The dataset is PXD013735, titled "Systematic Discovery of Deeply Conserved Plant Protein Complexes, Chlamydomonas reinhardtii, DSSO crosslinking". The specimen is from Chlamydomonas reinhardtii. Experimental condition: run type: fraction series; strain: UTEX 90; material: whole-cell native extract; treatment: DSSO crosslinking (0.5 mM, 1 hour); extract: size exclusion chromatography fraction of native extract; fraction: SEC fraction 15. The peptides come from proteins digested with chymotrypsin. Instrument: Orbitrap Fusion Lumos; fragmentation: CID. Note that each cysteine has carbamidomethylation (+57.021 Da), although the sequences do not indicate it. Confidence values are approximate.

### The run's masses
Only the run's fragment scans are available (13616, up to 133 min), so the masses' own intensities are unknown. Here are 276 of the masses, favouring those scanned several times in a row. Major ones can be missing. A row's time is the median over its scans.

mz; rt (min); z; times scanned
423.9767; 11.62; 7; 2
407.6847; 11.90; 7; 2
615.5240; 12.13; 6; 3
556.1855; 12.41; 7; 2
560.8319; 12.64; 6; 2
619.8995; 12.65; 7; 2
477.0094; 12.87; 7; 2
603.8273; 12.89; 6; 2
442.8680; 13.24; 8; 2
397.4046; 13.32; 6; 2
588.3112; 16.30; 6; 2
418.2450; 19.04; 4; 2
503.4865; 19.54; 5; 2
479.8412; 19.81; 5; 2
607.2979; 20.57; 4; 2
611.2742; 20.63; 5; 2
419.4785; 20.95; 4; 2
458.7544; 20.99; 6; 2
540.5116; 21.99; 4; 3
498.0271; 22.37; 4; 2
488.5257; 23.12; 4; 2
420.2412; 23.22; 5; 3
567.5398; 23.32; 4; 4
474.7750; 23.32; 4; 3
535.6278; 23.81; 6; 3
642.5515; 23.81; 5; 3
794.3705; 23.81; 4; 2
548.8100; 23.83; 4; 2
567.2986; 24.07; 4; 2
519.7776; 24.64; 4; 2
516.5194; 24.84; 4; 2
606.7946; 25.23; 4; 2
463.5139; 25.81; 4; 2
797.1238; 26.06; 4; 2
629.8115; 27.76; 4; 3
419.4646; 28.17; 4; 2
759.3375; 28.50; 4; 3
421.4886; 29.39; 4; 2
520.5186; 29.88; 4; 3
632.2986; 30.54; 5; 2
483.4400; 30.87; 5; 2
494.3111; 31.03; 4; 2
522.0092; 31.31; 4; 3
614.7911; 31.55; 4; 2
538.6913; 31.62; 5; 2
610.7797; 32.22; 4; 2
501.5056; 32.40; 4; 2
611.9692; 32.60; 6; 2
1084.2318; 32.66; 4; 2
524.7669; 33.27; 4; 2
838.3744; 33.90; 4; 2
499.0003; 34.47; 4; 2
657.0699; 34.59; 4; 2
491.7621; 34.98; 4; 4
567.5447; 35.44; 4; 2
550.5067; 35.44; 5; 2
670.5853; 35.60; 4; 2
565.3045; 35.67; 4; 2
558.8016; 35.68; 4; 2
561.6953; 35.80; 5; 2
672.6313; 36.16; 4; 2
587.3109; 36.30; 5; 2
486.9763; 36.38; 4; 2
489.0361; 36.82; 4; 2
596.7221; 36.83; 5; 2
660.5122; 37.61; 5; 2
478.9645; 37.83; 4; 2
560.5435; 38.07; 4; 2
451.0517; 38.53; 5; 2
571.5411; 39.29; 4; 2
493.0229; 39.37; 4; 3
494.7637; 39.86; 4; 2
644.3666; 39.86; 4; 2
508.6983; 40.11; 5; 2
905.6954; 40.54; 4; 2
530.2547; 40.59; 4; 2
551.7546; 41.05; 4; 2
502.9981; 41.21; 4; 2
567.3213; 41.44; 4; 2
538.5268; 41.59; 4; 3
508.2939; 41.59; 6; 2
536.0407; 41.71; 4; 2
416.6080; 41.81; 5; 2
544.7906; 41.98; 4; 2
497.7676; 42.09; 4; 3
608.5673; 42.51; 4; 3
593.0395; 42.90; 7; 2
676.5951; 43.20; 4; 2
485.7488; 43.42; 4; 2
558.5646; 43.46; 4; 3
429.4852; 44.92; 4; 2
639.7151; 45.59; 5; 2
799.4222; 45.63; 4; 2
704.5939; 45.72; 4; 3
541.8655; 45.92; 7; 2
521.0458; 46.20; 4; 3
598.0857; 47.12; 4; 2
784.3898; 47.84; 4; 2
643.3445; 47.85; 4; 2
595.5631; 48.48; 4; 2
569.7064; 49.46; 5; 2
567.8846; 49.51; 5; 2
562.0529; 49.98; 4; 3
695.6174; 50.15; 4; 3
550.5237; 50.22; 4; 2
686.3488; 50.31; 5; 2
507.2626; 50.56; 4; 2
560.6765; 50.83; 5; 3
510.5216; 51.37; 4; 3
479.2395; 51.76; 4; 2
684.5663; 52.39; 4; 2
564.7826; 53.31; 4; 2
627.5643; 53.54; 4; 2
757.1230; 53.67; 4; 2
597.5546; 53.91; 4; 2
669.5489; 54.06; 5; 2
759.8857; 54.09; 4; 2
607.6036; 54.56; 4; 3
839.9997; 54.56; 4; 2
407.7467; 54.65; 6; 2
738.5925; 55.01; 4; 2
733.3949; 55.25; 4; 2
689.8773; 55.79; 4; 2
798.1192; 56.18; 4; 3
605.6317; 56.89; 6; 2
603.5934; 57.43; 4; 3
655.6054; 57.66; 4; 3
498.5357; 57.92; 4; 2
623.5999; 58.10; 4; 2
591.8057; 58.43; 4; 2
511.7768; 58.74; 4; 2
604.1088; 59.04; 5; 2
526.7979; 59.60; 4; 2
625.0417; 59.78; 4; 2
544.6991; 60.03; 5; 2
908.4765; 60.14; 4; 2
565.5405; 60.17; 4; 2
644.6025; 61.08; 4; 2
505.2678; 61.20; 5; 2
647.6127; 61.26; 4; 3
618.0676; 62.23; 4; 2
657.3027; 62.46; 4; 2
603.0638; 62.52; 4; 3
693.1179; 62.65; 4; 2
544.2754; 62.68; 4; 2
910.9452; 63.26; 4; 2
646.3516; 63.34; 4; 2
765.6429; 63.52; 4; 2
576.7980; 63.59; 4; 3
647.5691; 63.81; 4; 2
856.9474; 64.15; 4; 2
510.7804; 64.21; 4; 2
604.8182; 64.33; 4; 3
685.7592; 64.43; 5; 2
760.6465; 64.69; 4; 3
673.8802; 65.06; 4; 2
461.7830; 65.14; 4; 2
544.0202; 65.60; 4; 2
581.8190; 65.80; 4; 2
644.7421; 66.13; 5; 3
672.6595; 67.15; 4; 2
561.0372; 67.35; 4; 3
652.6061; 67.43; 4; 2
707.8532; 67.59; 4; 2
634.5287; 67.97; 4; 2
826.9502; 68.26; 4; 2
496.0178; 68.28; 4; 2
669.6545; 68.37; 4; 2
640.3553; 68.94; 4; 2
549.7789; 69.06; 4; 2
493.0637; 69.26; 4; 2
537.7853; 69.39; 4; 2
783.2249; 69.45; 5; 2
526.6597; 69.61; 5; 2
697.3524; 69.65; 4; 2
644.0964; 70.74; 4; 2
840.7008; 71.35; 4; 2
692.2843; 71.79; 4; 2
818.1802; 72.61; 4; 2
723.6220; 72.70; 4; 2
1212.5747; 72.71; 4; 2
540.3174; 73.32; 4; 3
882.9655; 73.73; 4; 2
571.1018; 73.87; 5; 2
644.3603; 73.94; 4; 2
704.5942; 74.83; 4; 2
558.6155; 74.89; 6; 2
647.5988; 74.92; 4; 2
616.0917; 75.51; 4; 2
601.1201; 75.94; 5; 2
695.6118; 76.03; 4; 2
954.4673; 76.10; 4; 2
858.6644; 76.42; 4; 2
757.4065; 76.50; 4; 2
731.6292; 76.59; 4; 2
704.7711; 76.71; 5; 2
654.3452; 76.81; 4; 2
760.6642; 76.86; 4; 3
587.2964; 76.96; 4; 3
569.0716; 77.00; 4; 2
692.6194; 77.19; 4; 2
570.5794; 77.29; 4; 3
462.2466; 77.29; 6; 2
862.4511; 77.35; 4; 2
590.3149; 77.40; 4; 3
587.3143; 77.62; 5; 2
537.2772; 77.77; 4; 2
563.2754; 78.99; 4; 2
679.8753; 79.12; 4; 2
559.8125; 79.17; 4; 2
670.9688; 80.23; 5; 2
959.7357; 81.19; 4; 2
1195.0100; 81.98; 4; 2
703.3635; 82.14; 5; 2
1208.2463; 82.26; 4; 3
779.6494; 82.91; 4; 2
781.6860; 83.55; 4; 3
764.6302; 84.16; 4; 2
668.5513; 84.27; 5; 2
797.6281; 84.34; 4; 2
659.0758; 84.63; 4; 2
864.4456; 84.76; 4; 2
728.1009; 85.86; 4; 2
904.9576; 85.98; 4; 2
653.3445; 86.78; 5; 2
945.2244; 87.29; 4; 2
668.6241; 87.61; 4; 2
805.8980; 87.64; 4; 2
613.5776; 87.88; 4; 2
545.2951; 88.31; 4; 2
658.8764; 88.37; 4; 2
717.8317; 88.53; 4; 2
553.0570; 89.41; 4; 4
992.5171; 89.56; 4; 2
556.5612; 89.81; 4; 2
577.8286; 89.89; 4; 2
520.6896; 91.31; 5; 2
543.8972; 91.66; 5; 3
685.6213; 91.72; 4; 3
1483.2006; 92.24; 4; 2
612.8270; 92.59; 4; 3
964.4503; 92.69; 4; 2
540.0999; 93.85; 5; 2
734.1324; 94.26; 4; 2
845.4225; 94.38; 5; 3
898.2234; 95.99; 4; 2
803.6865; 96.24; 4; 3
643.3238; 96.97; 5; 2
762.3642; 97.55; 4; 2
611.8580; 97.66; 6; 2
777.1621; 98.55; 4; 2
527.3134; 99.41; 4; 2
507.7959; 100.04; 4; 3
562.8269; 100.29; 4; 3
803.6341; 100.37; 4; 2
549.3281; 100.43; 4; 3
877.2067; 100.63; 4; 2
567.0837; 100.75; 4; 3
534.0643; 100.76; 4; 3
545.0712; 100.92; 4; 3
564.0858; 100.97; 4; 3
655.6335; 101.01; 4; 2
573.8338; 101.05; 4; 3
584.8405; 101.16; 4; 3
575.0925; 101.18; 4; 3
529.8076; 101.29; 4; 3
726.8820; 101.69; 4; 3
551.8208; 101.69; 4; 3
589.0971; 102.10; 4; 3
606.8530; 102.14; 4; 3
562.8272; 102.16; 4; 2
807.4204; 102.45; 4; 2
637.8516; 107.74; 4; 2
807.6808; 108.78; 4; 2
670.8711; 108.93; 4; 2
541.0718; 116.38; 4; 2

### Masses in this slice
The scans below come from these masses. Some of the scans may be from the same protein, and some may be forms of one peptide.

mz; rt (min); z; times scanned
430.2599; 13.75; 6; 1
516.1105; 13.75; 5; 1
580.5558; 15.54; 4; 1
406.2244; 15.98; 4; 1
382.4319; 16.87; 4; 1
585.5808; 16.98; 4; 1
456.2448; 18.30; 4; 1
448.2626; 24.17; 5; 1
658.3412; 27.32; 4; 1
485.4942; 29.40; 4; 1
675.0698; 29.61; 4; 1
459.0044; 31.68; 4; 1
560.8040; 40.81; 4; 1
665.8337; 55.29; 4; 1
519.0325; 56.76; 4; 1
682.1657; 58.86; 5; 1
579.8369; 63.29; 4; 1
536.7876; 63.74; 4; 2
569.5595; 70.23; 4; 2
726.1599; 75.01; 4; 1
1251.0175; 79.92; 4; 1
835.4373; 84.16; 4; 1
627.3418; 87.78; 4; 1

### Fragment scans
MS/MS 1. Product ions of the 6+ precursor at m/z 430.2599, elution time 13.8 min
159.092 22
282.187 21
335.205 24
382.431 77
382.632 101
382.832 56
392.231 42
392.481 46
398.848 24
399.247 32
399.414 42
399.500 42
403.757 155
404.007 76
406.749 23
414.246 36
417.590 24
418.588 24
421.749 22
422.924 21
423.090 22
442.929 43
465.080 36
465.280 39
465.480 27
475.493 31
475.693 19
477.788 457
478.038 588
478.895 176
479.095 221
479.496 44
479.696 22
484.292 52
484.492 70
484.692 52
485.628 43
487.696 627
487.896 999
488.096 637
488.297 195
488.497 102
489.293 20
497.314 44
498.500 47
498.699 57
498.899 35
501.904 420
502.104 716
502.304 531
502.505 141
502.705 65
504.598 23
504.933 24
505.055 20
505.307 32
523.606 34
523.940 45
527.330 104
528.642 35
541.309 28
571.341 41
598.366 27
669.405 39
ID: AAIREKPVKEKAARTKPAAAKRW (0.65)
Source protein: Large ribosomal subunit protein uL18 C-terminal eukaryotes domain-containing protein (CHLRE_14g621450v5, A8HP55), if the peptide is right
Labelled peaks: 159.092 immonium W | 335.205 b6++ | 417.590 b11+++ | 442.929 y12+++ | 485.628 y13+++ | 489.293 y3 | 497.314 b9++ | 528.642 y14+++ | 541.309 b5 | 571.341 y15+++ | 669.405 b6

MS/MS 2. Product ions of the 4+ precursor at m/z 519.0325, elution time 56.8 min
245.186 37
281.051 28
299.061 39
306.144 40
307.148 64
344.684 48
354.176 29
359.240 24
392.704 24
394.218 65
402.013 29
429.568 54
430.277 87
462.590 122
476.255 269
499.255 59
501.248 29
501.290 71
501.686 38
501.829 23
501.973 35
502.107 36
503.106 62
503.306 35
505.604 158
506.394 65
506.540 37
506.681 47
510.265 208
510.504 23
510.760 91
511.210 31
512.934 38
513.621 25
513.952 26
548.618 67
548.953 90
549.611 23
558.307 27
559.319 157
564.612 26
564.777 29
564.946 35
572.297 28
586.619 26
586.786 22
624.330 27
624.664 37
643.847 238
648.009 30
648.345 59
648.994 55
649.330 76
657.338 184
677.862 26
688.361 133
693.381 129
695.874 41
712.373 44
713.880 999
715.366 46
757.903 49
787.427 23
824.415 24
ID: SLKVRDMVTAGQVEEARAL (0.90)
Source protein: Proton pump-interactor 1 (CHLRE_03g194350v5, A0A2K3DYI3)
Labelled peaks: 344.684 y6++ | 359.240 y3 | 394.218 y7++ | 429.568 b12+++ | 430.277 y4 | 462.590 b13+++ | 505.604 b14+++ | 548.618 b15+++ | 548.953 b15+++ M+1 | 559.319 y5 | 572.297 b16+++ | 624.330 b17+++ | 624.664 b17+++ M+1 | 643.847 b12++ | 648.009 b18+++ | 648.345 b18+++ M+1 | 688.361 y6 | 693.381 b13++ | 757.903 b14++ | 787.427 y7

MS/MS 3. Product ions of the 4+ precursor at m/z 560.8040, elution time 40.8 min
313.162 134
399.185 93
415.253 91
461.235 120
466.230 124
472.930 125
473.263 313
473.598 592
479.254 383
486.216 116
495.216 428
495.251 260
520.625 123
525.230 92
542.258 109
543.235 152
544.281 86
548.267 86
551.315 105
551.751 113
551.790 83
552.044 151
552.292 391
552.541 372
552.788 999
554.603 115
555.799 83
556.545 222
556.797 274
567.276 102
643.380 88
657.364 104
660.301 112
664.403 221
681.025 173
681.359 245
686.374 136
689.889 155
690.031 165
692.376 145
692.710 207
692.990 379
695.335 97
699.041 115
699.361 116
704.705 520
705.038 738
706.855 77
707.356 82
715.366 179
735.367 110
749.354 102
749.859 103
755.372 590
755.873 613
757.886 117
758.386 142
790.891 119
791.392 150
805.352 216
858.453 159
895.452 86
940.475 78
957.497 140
ID: KATSVGVKETEANNFLEKKF (0.90)
Source protein: Proteasome subunit alpha type (CHLRE_17g705400v5, A8IRE2)
Labelled peaks: 551.315 y4 | 555.799 y9++ | 556.545 precursor-NH3++++ | 556.797 b11-H2O++ | 643.380 b7 | 664.403 y5 | 681.025 y18+++ | 681.359 y18+++ M+1 | 692.376 b19+++ | 692.710 b19+++ M+1 | 704.705 y19+++ | 705.038 y19+++ M+1 | 706.855 b14-NH3++ | 707.356 b14-NH3++ M+1 | 715.366 b14++ | 735.367 y12++

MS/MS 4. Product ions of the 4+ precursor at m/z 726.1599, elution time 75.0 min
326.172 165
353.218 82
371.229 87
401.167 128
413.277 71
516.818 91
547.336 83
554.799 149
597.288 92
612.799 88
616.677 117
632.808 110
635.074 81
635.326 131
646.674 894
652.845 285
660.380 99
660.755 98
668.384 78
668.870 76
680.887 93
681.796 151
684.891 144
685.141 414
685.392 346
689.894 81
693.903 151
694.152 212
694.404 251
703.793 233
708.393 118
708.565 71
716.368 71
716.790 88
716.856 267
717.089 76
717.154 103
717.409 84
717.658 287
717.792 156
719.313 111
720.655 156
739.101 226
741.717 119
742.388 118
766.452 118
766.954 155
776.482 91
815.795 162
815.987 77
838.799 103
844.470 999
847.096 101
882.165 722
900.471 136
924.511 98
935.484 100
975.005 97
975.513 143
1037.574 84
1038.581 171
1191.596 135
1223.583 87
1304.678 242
ID: [Acetyl]-SKISNDVLRESVSALVEGAKTKPRKF (0.85)
Source protein: Large ribosomal subunit protein uL1 (RPL10A, Q9SW75)
Labelled peaks: 353.218 b3-H2O | 371.229 b3 | 516.818 y9++ | 547.336 y4 | 668.384 y18+++ | 693.903 y25++++ | 694.152 y25++++ M+1 | 694.404 y25++++ M+2 | 739.101 y20+++ | 766.452 y14++ | 766.954 y14++ M+1 | 776.482 y6 | 815.987 y15++ | 844.470 y23+++ | 882.165 y24+++ | 1037.574 b9-H2O

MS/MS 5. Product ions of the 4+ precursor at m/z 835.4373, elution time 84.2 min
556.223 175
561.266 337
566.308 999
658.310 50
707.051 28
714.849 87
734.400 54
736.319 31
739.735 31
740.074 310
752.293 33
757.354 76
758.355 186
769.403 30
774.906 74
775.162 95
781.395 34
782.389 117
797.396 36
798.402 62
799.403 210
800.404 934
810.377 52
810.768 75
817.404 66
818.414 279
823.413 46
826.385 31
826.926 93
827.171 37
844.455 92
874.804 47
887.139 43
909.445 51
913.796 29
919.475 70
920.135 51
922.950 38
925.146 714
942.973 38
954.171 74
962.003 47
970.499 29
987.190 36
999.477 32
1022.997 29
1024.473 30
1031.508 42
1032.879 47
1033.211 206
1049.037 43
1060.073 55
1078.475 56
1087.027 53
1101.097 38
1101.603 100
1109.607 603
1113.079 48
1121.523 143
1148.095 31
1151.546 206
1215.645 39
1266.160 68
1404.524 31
ID: NQHVIIETNRATERLFPVVPDVEDPRFF (0.90)
Source protein: Magnesium-protoporphyrin IX monomethyl ester [oxidative] cyclase 1, chloroplastic (CRD1, Q9LD46)
Labelled peaks: 556.223 internal-PDVED | 561.266 y9++ | 566.308 y4 | 707.051 b18+++ | 740.074 b19+++ | 774.906 y26++++ | 775.162 y26++++ M+1 | 782.389 y13++ | 810.377 y6 | 810.768 b21+++ | 909.445 y7 | 925.146 b24+++ | 954.171 y24+++ | 962.003 b16++ | 987.190 y25+++ | 1024.473 y8 | 1032.879 y26+++ | 1060.073 b18++ | 1101.097 b19-NH3++ | 1109.607 b19++ | 1121.523 y9 | 1215.645 b21++

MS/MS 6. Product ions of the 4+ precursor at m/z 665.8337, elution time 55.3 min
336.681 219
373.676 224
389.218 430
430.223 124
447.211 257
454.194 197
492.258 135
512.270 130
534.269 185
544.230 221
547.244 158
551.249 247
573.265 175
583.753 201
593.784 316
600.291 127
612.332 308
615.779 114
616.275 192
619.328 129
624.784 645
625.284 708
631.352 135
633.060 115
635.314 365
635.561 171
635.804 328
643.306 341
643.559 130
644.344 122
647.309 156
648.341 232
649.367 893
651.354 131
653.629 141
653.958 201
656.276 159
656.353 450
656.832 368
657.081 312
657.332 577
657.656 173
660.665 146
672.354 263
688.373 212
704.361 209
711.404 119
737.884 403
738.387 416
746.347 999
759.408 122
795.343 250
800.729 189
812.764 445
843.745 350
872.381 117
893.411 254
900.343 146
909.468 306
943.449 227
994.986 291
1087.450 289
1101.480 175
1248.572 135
ID: ERERAEGISAVLYPNDSTPEGKEL (0.60)
Source protein: Alpha-1,4 glucan phosphorylase (PHOA, Q2VA40), if the peptide is right
Labelled peaks: 336.681 y6++ | 492.258 b13+++ | 593.784 y11++ | 656.353 b12++ | 672.354 y6 | 737.884 b13++ | 738.387 b13++ M+1 | 800.729 b22+++ | 843.745 b23+++ | 994.986 b18++

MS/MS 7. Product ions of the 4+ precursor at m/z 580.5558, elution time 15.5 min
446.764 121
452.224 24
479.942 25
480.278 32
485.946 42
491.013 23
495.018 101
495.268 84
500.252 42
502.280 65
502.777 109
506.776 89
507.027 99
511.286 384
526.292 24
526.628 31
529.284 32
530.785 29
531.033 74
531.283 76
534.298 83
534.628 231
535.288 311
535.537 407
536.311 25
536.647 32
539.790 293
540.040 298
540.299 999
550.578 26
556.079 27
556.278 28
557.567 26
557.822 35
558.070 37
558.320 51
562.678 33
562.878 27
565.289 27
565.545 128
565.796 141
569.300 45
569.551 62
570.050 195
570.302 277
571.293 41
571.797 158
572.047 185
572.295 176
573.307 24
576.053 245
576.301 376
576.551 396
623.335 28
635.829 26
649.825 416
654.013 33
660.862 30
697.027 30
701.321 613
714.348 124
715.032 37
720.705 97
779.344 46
ID: AAAESRDAARVAEERKRRNY (0.90)
Source protein: Phosphoenolpyruvate carboxylase 1 (Ppc1, P81831)
Labelled peaks: 446.764 y6++ | 452.224 y3 | 500.252 b10++ | 502.280 y7-H2O++ | 502.777 y7-NH3++ | 511.286 y7++ | 540.299 y13+++ | 571.293 b16+++ | 576.053 precursor-H2O++++ | 576.301 precursor-NH3++++ | 576.551 precursor-NH3++++ M+1 | 623.335 b17+++ | 649.825 b13++ | 660.862 y10++ | 701.321 b7 | 714.348 b14++

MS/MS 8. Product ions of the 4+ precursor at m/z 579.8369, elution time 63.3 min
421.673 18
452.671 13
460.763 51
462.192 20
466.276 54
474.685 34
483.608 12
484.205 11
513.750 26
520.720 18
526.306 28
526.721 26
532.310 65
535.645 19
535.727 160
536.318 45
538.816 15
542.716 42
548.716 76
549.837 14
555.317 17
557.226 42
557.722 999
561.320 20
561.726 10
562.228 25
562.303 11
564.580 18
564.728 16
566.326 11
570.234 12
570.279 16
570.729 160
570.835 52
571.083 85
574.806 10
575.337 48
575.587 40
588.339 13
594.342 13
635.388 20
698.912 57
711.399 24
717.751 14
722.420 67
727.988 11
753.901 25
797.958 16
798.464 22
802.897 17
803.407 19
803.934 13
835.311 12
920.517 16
ID: VTQKKVQDKLIDPTSVTRLF (0.90)
Source protein: Proteasome subunit alpha type (CHLRE_17g705400v5, A8IRE2)
Labelled peaks: 460.763 y8++ | 466.276 b12+++ | 532.310 b14+++ | 536.318 y4 | 561.320 b15+++ | 575.337 precursor-H2O++++ | 575.587 precursor-H2O++++ M+1 | 594.342 b16+++ | 635.388 y5 | 698.912 b12++ | 717.751 b19+++ | 722.420 y6 | 797.958 b14++ | 798.464 b14++ M+1 | 920.517 y8

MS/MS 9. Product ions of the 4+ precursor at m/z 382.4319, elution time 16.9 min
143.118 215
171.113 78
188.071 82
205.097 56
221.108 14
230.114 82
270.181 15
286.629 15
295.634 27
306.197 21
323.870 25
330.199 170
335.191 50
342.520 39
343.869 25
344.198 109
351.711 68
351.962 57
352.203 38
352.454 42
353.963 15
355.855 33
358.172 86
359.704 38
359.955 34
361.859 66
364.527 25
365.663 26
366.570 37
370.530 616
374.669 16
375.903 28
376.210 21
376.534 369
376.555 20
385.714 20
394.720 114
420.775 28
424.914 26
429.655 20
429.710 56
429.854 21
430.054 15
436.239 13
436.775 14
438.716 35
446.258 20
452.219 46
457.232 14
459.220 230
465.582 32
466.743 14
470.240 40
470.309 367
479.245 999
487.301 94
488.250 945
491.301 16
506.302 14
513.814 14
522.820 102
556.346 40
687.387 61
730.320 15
ID: GAAGTTGAAGTTASTGAGF (0.60)
Source protein: Nucleoporin NSP1-like C-terminal domain-containing protein (CHLRE_16g677700v5, A0A2K3CV99), if the peptide is right
Labelled peaks: 205.097 y2-H2O | 358.172 b5 | 452.219 y5 | 459.220 b6

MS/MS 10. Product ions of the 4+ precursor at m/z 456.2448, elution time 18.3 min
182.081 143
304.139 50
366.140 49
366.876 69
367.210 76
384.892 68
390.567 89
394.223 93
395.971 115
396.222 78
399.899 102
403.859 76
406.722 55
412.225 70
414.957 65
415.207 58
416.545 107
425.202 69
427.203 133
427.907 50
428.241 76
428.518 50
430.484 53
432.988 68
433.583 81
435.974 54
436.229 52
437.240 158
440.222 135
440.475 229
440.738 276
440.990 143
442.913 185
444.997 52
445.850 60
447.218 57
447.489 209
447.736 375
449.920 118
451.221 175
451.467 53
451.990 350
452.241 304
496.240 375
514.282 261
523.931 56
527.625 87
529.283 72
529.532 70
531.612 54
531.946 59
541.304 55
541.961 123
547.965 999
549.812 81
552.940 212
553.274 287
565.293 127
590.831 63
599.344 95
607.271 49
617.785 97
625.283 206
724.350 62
ID: KTPKGEKTIDVEADKY (0.90)
Source protein: Ferredoxin (FDX2, Q2HZ25)
Labelled peaks: 182.081 y1 | 304.139 y5-H2O++ | 366.876 b10+++ | 367.210 b10+++ M+1 | 399.899 b11+++ | 425.202 y3 | 442.913 b12+++ | 451.990 precursor-NH3++++ | 452.241 precursor-NH3++++ M+1 | 496.240 y4 | 531.612 y14+++ | 531.946 y14+++ M+1 | 549.812 b10++ | 565.293 y15+++ | 590.831 b11-NH3++ | 599.344 b11++ | 607.271 y5-H2O | 625.283 y5 | 724.350 y6

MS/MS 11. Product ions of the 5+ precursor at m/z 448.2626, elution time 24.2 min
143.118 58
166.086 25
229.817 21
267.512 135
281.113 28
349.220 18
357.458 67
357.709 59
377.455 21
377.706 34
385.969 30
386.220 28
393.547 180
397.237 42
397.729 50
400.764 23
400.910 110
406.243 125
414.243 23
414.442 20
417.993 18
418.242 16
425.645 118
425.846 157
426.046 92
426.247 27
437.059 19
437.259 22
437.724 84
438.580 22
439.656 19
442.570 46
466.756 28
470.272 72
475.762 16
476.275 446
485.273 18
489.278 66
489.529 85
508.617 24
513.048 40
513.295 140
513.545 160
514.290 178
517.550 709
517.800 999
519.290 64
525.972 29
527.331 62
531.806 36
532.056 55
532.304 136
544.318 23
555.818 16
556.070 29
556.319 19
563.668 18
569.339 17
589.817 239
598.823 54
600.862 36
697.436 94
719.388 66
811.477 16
ID: GILREKNPELTGERRRTVL (0.90)
Source protein: Eukaryotic translation initiation factor 2 subunit beta (CHLRE_12g531550v5, A0A2K3D4U8)
Labelled peaks: 143.118 a2 | 267.512 y6+++ | 349.220 b6++ | 397.237 b7-H2O++ | 397.729 b7-NH3++ | 400.764 y6++ | 400.910 y10+++ | 406.243 b7++ | 414.243 y17^5 | 414.442 y17^5 M+1 | 476.275 y12+++ | 514.290 y13+++ | 519.290 b9++ | 527.331 internal-LREK | 544.318 y9++ | 569.339 b5 | 600.862 y10++ | 697.436 b6 | 719.388 b13++ | 811.477 b7

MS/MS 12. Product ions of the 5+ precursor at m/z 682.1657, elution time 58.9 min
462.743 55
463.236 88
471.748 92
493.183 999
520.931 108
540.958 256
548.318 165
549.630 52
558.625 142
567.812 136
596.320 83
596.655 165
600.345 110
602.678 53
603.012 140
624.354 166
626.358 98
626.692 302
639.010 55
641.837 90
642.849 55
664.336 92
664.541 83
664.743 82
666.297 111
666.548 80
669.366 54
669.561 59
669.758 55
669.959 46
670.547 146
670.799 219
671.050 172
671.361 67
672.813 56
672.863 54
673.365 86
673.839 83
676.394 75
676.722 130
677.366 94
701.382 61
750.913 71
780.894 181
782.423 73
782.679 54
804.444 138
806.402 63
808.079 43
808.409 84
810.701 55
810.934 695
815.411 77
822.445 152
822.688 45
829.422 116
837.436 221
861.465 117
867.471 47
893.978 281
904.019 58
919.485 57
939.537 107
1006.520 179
ID: KARISRGELDSAM[Oxidation]ELLPQIPKDQHNAVARF (0.90)
Source protein: Coatomer subunit beta' (CHLRE_02g118500v5, A8JGS8)
Labelled peaks: 463.236 y8-NH3++ | 471.748 y8++ | 520.931 b14+++ | 540.958 y14+++ | 558.625 b15+++ | 596.320 b16+++ | 596.655 b16+++ M+1 | 641.837 y11++ | 642.849 b12++ | 669.366 precursor-CH4SO^5 | 669.561 precursor-CH4SO^5 M+1 | 669.758 precursor-CH4SO^5 M+2 | 669.959 precursor-CH4SO^5 M+3 | 671.361 b18+++ | 677.366 y6 | 780.894 b14++ | 810.934 y14++ | 822.445 b22+++ | 837.436 b15++ | 867.471 y15++ | 893.978 b16++

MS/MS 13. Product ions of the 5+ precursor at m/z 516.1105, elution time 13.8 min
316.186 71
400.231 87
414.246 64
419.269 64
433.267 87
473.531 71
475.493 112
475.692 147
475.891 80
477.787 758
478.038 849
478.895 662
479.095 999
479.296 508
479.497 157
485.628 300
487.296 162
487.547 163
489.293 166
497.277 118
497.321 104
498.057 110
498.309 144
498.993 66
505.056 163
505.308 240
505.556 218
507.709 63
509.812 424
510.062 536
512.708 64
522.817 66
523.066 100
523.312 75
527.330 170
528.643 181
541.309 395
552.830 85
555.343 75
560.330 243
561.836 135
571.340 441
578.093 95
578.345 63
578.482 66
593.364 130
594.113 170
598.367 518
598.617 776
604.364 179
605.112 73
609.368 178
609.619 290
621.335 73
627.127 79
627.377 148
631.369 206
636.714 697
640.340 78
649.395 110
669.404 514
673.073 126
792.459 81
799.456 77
ID: AAIREKPVKEKAARTKPAAAKRW (0.90)
Source protein: Large ribosomal subunit protein uL18 C-terminal eukaryotes domain-containing protein (CHLRE_14g621450v5, A8HP55)
Labelled peaks: 316.186 y5++ | 400.231 y7++ | 414.246 internal-REK | 433.267 b8++ | 485.628 y13+++ | 489.293 y3 | 512.708 precursor-NH3^5 | 527.330 internal-IREK | 528.643 y14+++ | 541.309 b5 | 552.830 b10-H2O++ | 560.330 y4 | 561.836 b10++ | 571.340 y15+++ | 593.364 b16+++ | 604.364 y16+++ | 631.369 y5 | 636.714 y17+++ | 649.395 b18+++ | 669.404 b6 | 673.073 b19+++ | 792.459 y14++ | 799.456 y7

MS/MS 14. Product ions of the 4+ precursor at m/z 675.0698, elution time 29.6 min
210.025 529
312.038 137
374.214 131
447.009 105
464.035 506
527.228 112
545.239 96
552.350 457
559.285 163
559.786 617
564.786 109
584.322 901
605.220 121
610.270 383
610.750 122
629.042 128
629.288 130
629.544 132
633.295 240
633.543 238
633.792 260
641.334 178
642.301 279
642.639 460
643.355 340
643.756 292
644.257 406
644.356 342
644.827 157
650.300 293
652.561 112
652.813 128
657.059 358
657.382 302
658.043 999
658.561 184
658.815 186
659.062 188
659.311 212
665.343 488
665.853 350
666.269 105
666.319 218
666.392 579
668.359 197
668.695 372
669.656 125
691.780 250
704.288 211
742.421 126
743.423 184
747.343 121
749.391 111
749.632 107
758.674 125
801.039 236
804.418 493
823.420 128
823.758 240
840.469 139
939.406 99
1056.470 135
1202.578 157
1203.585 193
ID: no peptide assigned

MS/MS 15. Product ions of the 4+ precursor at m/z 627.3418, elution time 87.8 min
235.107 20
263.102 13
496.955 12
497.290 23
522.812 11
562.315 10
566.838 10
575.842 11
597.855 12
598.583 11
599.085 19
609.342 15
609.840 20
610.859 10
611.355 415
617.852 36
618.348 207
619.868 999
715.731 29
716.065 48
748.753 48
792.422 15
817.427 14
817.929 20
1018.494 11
ID: DFVSQRVADLSRMKTAIDNVKL (0.60)
Source protein: FAS1 domain-containing protein (CHLRE_09g394200v5, A0A2K3DDA0), if the peptide is right
Labelled peaks: 235.107 a2 | 263.102 b2 | 496.955 y13+++ | 598.583 y21++++ | 715.731 y19+++ | 716.065 y19+++ M+1 | 748.753 y20+++ | 792.422 b21+++ | 817.427 b14++ | 817.929 b14++ M+1 | 1018.494 b9

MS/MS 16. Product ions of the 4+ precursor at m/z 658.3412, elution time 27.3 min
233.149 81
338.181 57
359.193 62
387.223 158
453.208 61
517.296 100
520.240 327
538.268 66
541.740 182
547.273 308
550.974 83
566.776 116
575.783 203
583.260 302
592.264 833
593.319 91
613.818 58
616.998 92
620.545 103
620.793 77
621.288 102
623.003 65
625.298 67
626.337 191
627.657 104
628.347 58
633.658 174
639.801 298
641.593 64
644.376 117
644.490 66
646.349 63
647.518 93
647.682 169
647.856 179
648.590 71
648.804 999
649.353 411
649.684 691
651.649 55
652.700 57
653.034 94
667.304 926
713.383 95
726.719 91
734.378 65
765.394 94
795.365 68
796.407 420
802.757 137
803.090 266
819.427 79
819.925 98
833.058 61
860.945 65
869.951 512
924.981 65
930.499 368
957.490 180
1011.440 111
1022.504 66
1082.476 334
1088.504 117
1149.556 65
ID: SHLDVDPKTGLTDQKVEEKRATY (0.90)
Source protein: P-type Ca(2+) transporter (CHLRE_05g242350v5, A0A2K3DSH1)
Labelled peaks: 338.181 b3 | 453.208 b4 | 623.003 y16+++ | 626.337 y10++ | 667.304 b6 | 726.719 y19+++ | 734.378 y12++ | 802.757 y21+++ | 803.090 y21+++ M+1 | 819.427 y14++ | 819.925 y14++ M+1 | 860.945 y15-H2O++ | 869.951 y15++

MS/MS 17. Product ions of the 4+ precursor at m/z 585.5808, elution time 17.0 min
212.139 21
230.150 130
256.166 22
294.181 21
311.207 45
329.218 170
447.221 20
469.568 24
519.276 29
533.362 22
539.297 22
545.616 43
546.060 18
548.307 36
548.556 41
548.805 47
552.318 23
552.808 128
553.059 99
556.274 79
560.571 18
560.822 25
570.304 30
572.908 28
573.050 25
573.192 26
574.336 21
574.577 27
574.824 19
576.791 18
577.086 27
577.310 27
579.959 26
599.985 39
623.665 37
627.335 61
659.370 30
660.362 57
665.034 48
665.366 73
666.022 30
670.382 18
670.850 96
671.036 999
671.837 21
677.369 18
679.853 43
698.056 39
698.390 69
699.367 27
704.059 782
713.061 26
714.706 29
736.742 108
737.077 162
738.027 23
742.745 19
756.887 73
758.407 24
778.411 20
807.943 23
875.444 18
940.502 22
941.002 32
ID: TKVPGNKVQRKEVSEAKQEAL (0.90)
Source protein: Uncharacterized protein (CHLRE_12g502300v5, A8IJE5)
Labelled peaks: 212.139 b2-H2O | 230.150 b2 | 311.207 b3-H2O | 329.218 b3 | 659.370 y6 | 671.036 y18+++ | 704.059 y19+++ | 713.061 b19+++ | 736.742 b20+++ | 737.077 b20+++ M+1 | 758.407 y13++ | 807.943 y14++ | 875.444 y8

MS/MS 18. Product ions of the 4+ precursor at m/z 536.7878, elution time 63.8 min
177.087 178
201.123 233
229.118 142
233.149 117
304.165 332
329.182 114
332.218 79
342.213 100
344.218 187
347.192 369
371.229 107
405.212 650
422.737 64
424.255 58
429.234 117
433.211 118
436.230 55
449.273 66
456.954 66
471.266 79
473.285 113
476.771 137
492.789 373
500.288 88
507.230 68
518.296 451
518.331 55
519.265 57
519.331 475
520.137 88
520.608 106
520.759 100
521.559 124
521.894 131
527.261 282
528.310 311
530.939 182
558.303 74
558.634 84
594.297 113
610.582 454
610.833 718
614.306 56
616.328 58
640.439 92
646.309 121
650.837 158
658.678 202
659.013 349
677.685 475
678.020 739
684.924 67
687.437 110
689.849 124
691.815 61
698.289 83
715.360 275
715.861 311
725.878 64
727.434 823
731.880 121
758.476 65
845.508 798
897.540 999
ID: IGQRFIEIFPAQKRDYY (0.90)
Source protein: RRM domain-containing protein (CHLRE_17g741850v5, A8JE98)
Labelled peaks: 422.737 b7++ | 520.759 y8++ | 594.297 y9++ | 650.837 y10++ | 658.678 y15+++ | 659.013 y15+++ M+1 | 677.685 y16+++ | 678.020 y16+++ M+1 | 715.360 y11++ | 715.861 y11++ M+1

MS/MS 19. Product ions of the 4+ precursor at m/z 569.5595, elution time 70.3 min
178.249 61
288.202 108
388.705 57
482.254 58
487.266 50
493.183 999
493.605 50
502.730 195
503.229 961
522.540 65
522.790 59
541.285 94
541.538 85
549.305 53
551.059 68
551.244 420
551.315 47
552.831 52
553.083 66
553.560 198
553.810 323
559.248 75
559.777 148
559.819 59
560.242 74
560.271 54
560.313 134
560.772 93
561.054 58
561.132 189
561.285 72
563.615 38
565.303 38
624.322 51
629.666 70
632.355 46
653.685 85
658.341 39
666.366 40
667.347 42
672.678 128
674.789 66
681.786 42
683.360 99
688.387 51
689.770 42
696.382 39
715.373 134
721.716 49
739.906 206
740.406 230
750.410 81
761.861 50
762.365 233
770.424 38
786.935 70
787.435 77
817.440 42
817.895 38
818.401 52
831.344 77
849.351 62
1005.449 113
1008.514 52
ID: STKGM[Oxidation]RVPGGMKVIEEAVEKL (0.85)
Source protein: Glutamine synthetase, chloroplastic (GLN2, Q42689)
Labelled peaks: 388.705 b7++ | 503.229 b5-H2O | 522.540 y19++++ | 522.790 y19++++ M+1 | 553.560 precursor-CH4SO++++ | 553.810 precursor-CH4SO++++ M+1 | 559.777 b11++ | 565.303 precursor-NH3++++ | 629.666 b18+++ | 653.685 y18+++ | 672.678 b19+++ | 688.387 y6 | 696.382 y19+++ | 715.373 b20+++ | 750.410 y14++ | 1008.514 b19++

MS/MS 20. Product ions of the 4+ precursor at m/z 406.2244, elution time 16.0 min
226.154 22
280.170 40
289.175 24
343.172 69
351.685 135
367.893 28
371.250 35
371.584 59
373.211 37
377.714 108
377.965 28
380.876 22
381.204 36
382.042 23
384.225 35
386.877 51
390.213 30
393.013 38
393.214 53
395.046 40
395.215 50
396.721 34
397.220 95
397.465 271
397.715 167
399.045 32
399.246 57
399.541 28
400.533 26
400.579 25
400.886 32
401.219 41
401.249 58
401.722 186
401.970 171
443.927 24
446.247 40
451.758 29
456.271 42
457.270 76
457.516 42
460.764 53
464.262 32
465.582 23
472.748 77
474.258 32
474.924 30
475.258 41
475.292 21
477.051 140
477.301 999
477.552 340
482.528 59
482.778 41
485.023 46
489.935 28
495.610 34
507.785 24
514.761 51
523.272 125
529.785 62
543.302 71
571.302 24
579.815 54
ID: HTPKLTLEQRREN (0.85)
Source protein: Large ribosomal subunit protein uL18 C-terminal eukaryotes domain-containing protein (CHLRE_14g621450v5, A8HP55)
Labelled peaks: 280.170 b5-H2O++ | 289.175 b5++ | 343.172 y5-NH3++ | 351.685 y5++ | 386.877 y9+++ | 401.722 precursor-H2O++++ | 401.970 precursor-NH3++++ | 446.247 b4-H2O | 451.758 b8-H2O++ | 460.764 b8++ | 464.262 b4 | 472.748 y7++ | 495.610 y12+++ | 514.761 y8-NH3++ | 523.272 y8++ | 571.302 y9-NH3++ | 579.815 y9++

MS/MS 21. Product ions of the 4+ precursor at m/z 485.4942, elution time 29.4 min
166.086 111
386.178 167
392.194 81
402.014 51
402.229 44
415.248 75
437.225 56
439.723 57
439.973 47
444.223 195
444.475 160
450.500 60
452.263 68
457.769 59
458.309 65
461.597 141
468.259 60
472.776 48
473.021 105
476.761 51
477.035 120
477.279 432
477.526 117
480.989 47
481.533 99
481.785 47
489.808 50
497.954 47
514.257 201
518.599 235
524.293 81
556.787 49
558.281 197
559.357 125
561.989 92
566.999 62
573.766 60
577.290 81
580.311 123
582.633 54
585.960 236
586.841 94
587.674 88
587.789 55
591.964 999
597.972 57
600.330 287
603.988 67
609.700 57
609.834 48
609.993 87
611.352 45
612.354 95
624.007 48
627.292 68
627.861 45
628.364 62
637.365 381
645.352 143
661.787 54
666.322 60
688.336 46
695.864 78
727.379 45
ID: RNDYNKVHFVRNETF (0.99)
Source protein: Magnesium-protoporphyrin IX monomethyl ester [oxidative] cyclase 1, chloroplastic (CRD1, Q9LD46)
Labelled peaks: 166.086 y1 | 386.178 b3 | 392.194 b9+++ | 480.989 precursor-H2O++++ | 514.257 b8++ | 518.599 y12+++ | 558.281 b13+++ | 587.789 b9++ | 591.964 b14+++ | 666.322 y5 | 695.864 y11++

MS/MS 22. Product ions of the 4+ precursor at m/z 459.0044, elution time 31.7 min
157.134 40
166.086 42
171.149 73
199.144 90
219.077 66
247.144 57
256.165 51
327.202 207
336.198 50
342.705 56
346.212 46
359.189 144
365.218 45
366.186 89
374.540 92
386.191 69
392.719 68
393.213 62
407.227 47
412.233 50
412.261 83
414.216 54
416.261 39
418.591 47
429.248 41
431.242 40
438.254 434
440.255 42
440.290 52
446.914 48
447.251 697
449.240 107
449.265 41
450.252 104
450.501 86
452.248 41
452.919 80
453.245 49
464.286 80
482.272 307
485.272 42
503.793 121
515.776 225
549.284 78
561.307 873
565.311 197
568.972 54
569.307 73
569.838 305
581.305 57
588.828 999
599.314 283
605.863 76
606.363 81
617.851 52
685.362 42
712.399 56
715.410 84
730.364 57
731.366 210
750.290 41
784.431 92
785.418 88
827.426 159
ID: KGALDGGLDIPHNEKRL (0.90)
Source protein: Large ribosomal subunit protein uL18 C-terminal eukaryotes domain-containing protein (CHLRE_14g621450v5, A8HP55)
Labelled peaks: 336.198 y8+++ | 374.540 y9+++ | 412.233 y10+++ | 414.216 b9++ | 431.242 y11+++ | 447.251 y7++ | 450.252 y12+++ | 485.272 b5 | 503.793 y8++ | 561.307 y9++ | 568.972 y16+++ | 569.307 y16+++ M+1 | 581.305 b7-H2O | 599.314 b7 | 617.851 y10++ | 712.399 b8 | 827.426 b9

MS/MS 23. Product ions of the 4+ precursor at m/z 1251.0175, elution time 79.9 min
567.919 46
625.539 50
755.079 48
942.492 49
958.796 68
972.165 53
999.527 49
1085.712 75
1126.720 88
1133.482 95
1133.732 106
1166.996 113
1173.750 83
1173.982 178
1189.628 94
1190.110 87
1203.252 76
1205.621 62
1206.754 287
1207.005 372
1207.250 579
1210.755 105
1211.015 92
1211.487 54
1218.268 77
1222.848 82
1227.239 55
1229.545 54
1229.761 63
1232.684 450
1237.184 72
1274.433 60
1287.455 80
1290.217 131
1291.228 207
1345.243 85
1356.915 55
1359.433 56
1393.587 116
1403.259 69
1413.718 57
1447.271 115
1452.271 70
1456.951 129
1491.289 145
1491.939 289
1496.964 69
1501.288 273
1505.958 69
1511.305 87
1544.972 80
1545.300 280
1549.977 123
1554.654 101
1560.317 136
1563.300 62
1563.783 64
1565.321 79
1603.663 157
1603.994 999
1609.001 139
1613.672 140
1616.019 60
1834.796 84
ID: no reliable match

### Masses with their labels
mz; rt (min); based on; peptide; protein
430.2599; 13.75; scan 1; AAIREKPVKEKAARTKPAAAKRW (uncertain); Large ribosomal subunit protein uL18 C-terminal eukaryotes domain-containing protein (A8HP55), if the peptide is right
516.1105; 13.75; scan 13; AAIREKPVKEKAARTKPAAAKRW; Large ribosomal subunit protein uL18 C-terminal eukaryotes domain-containing protein (A8HP55)
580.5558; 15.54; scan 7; AAAESRDAARVAEERKRRNY; Ppc1
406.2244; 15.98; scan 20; HTPKLTLEQRREN; Large ribosomal subunit protein uL18 C-terminal eukaryotes domain-containing protein (A8HP55)
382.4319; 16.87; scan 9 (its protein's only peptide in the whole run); GAAGTTGAAGTTASTGAGF (uncertain); Nucleoporin NSP1-like C-terminal domain-containing protein (A0A2K3CV99), if the peptide is right (rests on one peptide)
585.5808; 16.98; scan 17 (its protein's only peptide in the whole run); TKVPGNKVQRKEVSEAKQEAL; Uncharacterized protein (A8IJE5) (rests on one peptide)
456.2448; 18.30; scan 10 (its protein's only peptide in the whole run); KTPKGEKTIDVEADKY; FDX2 (rests on one peptide)
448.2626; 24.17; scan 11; GILREKNPELTGERRRTVL; Eukaryotic translation initiation factor 2 subunit beta (A0A2K3D4U8)
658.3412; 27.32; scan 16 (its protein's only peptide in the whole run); SHLDVDPKTGLTDQKVEEKRATY; P-type Ca(2+) transporter (A0A2K3DSH1) (rests on one peptide)
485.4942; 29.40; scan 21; RNDYNKVHFVRNETF; CRD1
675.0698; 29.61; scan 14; not assigned; -
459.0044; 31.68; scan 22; KGALDGGLDIPHNEKRL; Large ribosomal subunit protein uL18 C-terminal eukaryotes domain-containing protein (A8HP55)
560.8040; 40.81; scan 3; KATSVGVKETEANNFLEKKF; Proteasome subunit alpha type (A8IRE2)
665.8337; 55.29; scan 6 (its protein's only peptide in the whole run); ERERAEGISAVLYPNDSTPEGKEL (uncertain); PHOA, if the peptide is right (rests on one peptide)
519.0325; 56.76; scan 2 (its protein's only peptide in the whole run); SLKVRDMVTAGQVEEARAL; Proton pump-interactor 1 (A0A2K3DYI3) (rests on one peptide)
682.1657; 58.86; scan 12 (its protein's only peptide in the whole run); KARISRGELDSAM[Oxidation]ELLPQIPKDQHNAVARF; Coatomer subunit beta' (A8JGS8) (rests on one peptide)
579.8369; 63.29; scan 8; VTQKKVQDKLIDPTSVTRLF; Proteasome subunit alpha type (A8IRE2)
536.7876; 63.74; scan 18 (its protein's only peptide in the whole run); IGQRFIEIFPAQKRDYY; RRM domain-containing protein (A8JE98) (rests on one peptide)
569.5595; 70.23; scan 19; STKGM[Oxidation]RVPGGMKVIEEAVEKL; GLN2
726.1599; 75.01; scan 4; [Acetyl]-SKISNDVLRESVSALVEGAKTKPRKF; RPL10A
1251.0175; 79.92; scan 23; not assigned; -
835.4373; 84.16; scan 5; NQHVIIETNRATERLFPVVPDVEDPRFF; CRD1
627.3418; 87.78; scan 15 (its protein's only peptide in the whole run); DFVSQRVADLSRMKTAIDNVKL (uncertain); FAS1 domain-containing protein (A0A2K3DDA0), if the peptide is right (rests on one peptide)

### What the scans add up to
- Scans 3 and 8: 2 peptides of Proteasome subunit alpha type (CHLRE_17g705400v5, A8IRE2). These scans cover residues 50-69 and 163-182 of its 249 residues.
- Scans 5 and 21: 2 peptides of Magnesium-protoporphyrin IX monomethyl ester [oxidative] cyclase 1, chloroplastic (CRD1, Q9LD46). These scans cover residues 101-115 and 314-341 of its 407 residues.
- Scans 13, 20 and 22: 3 peptides of Large ribosomal subunit protein uL18 C-terminal eukaryotes domain-containing protein (CHLRE_14g621450v5, A8HP55). These scans cover residues 164-180 and 245-280 of its 293 residues. Scan 1 may belong here too.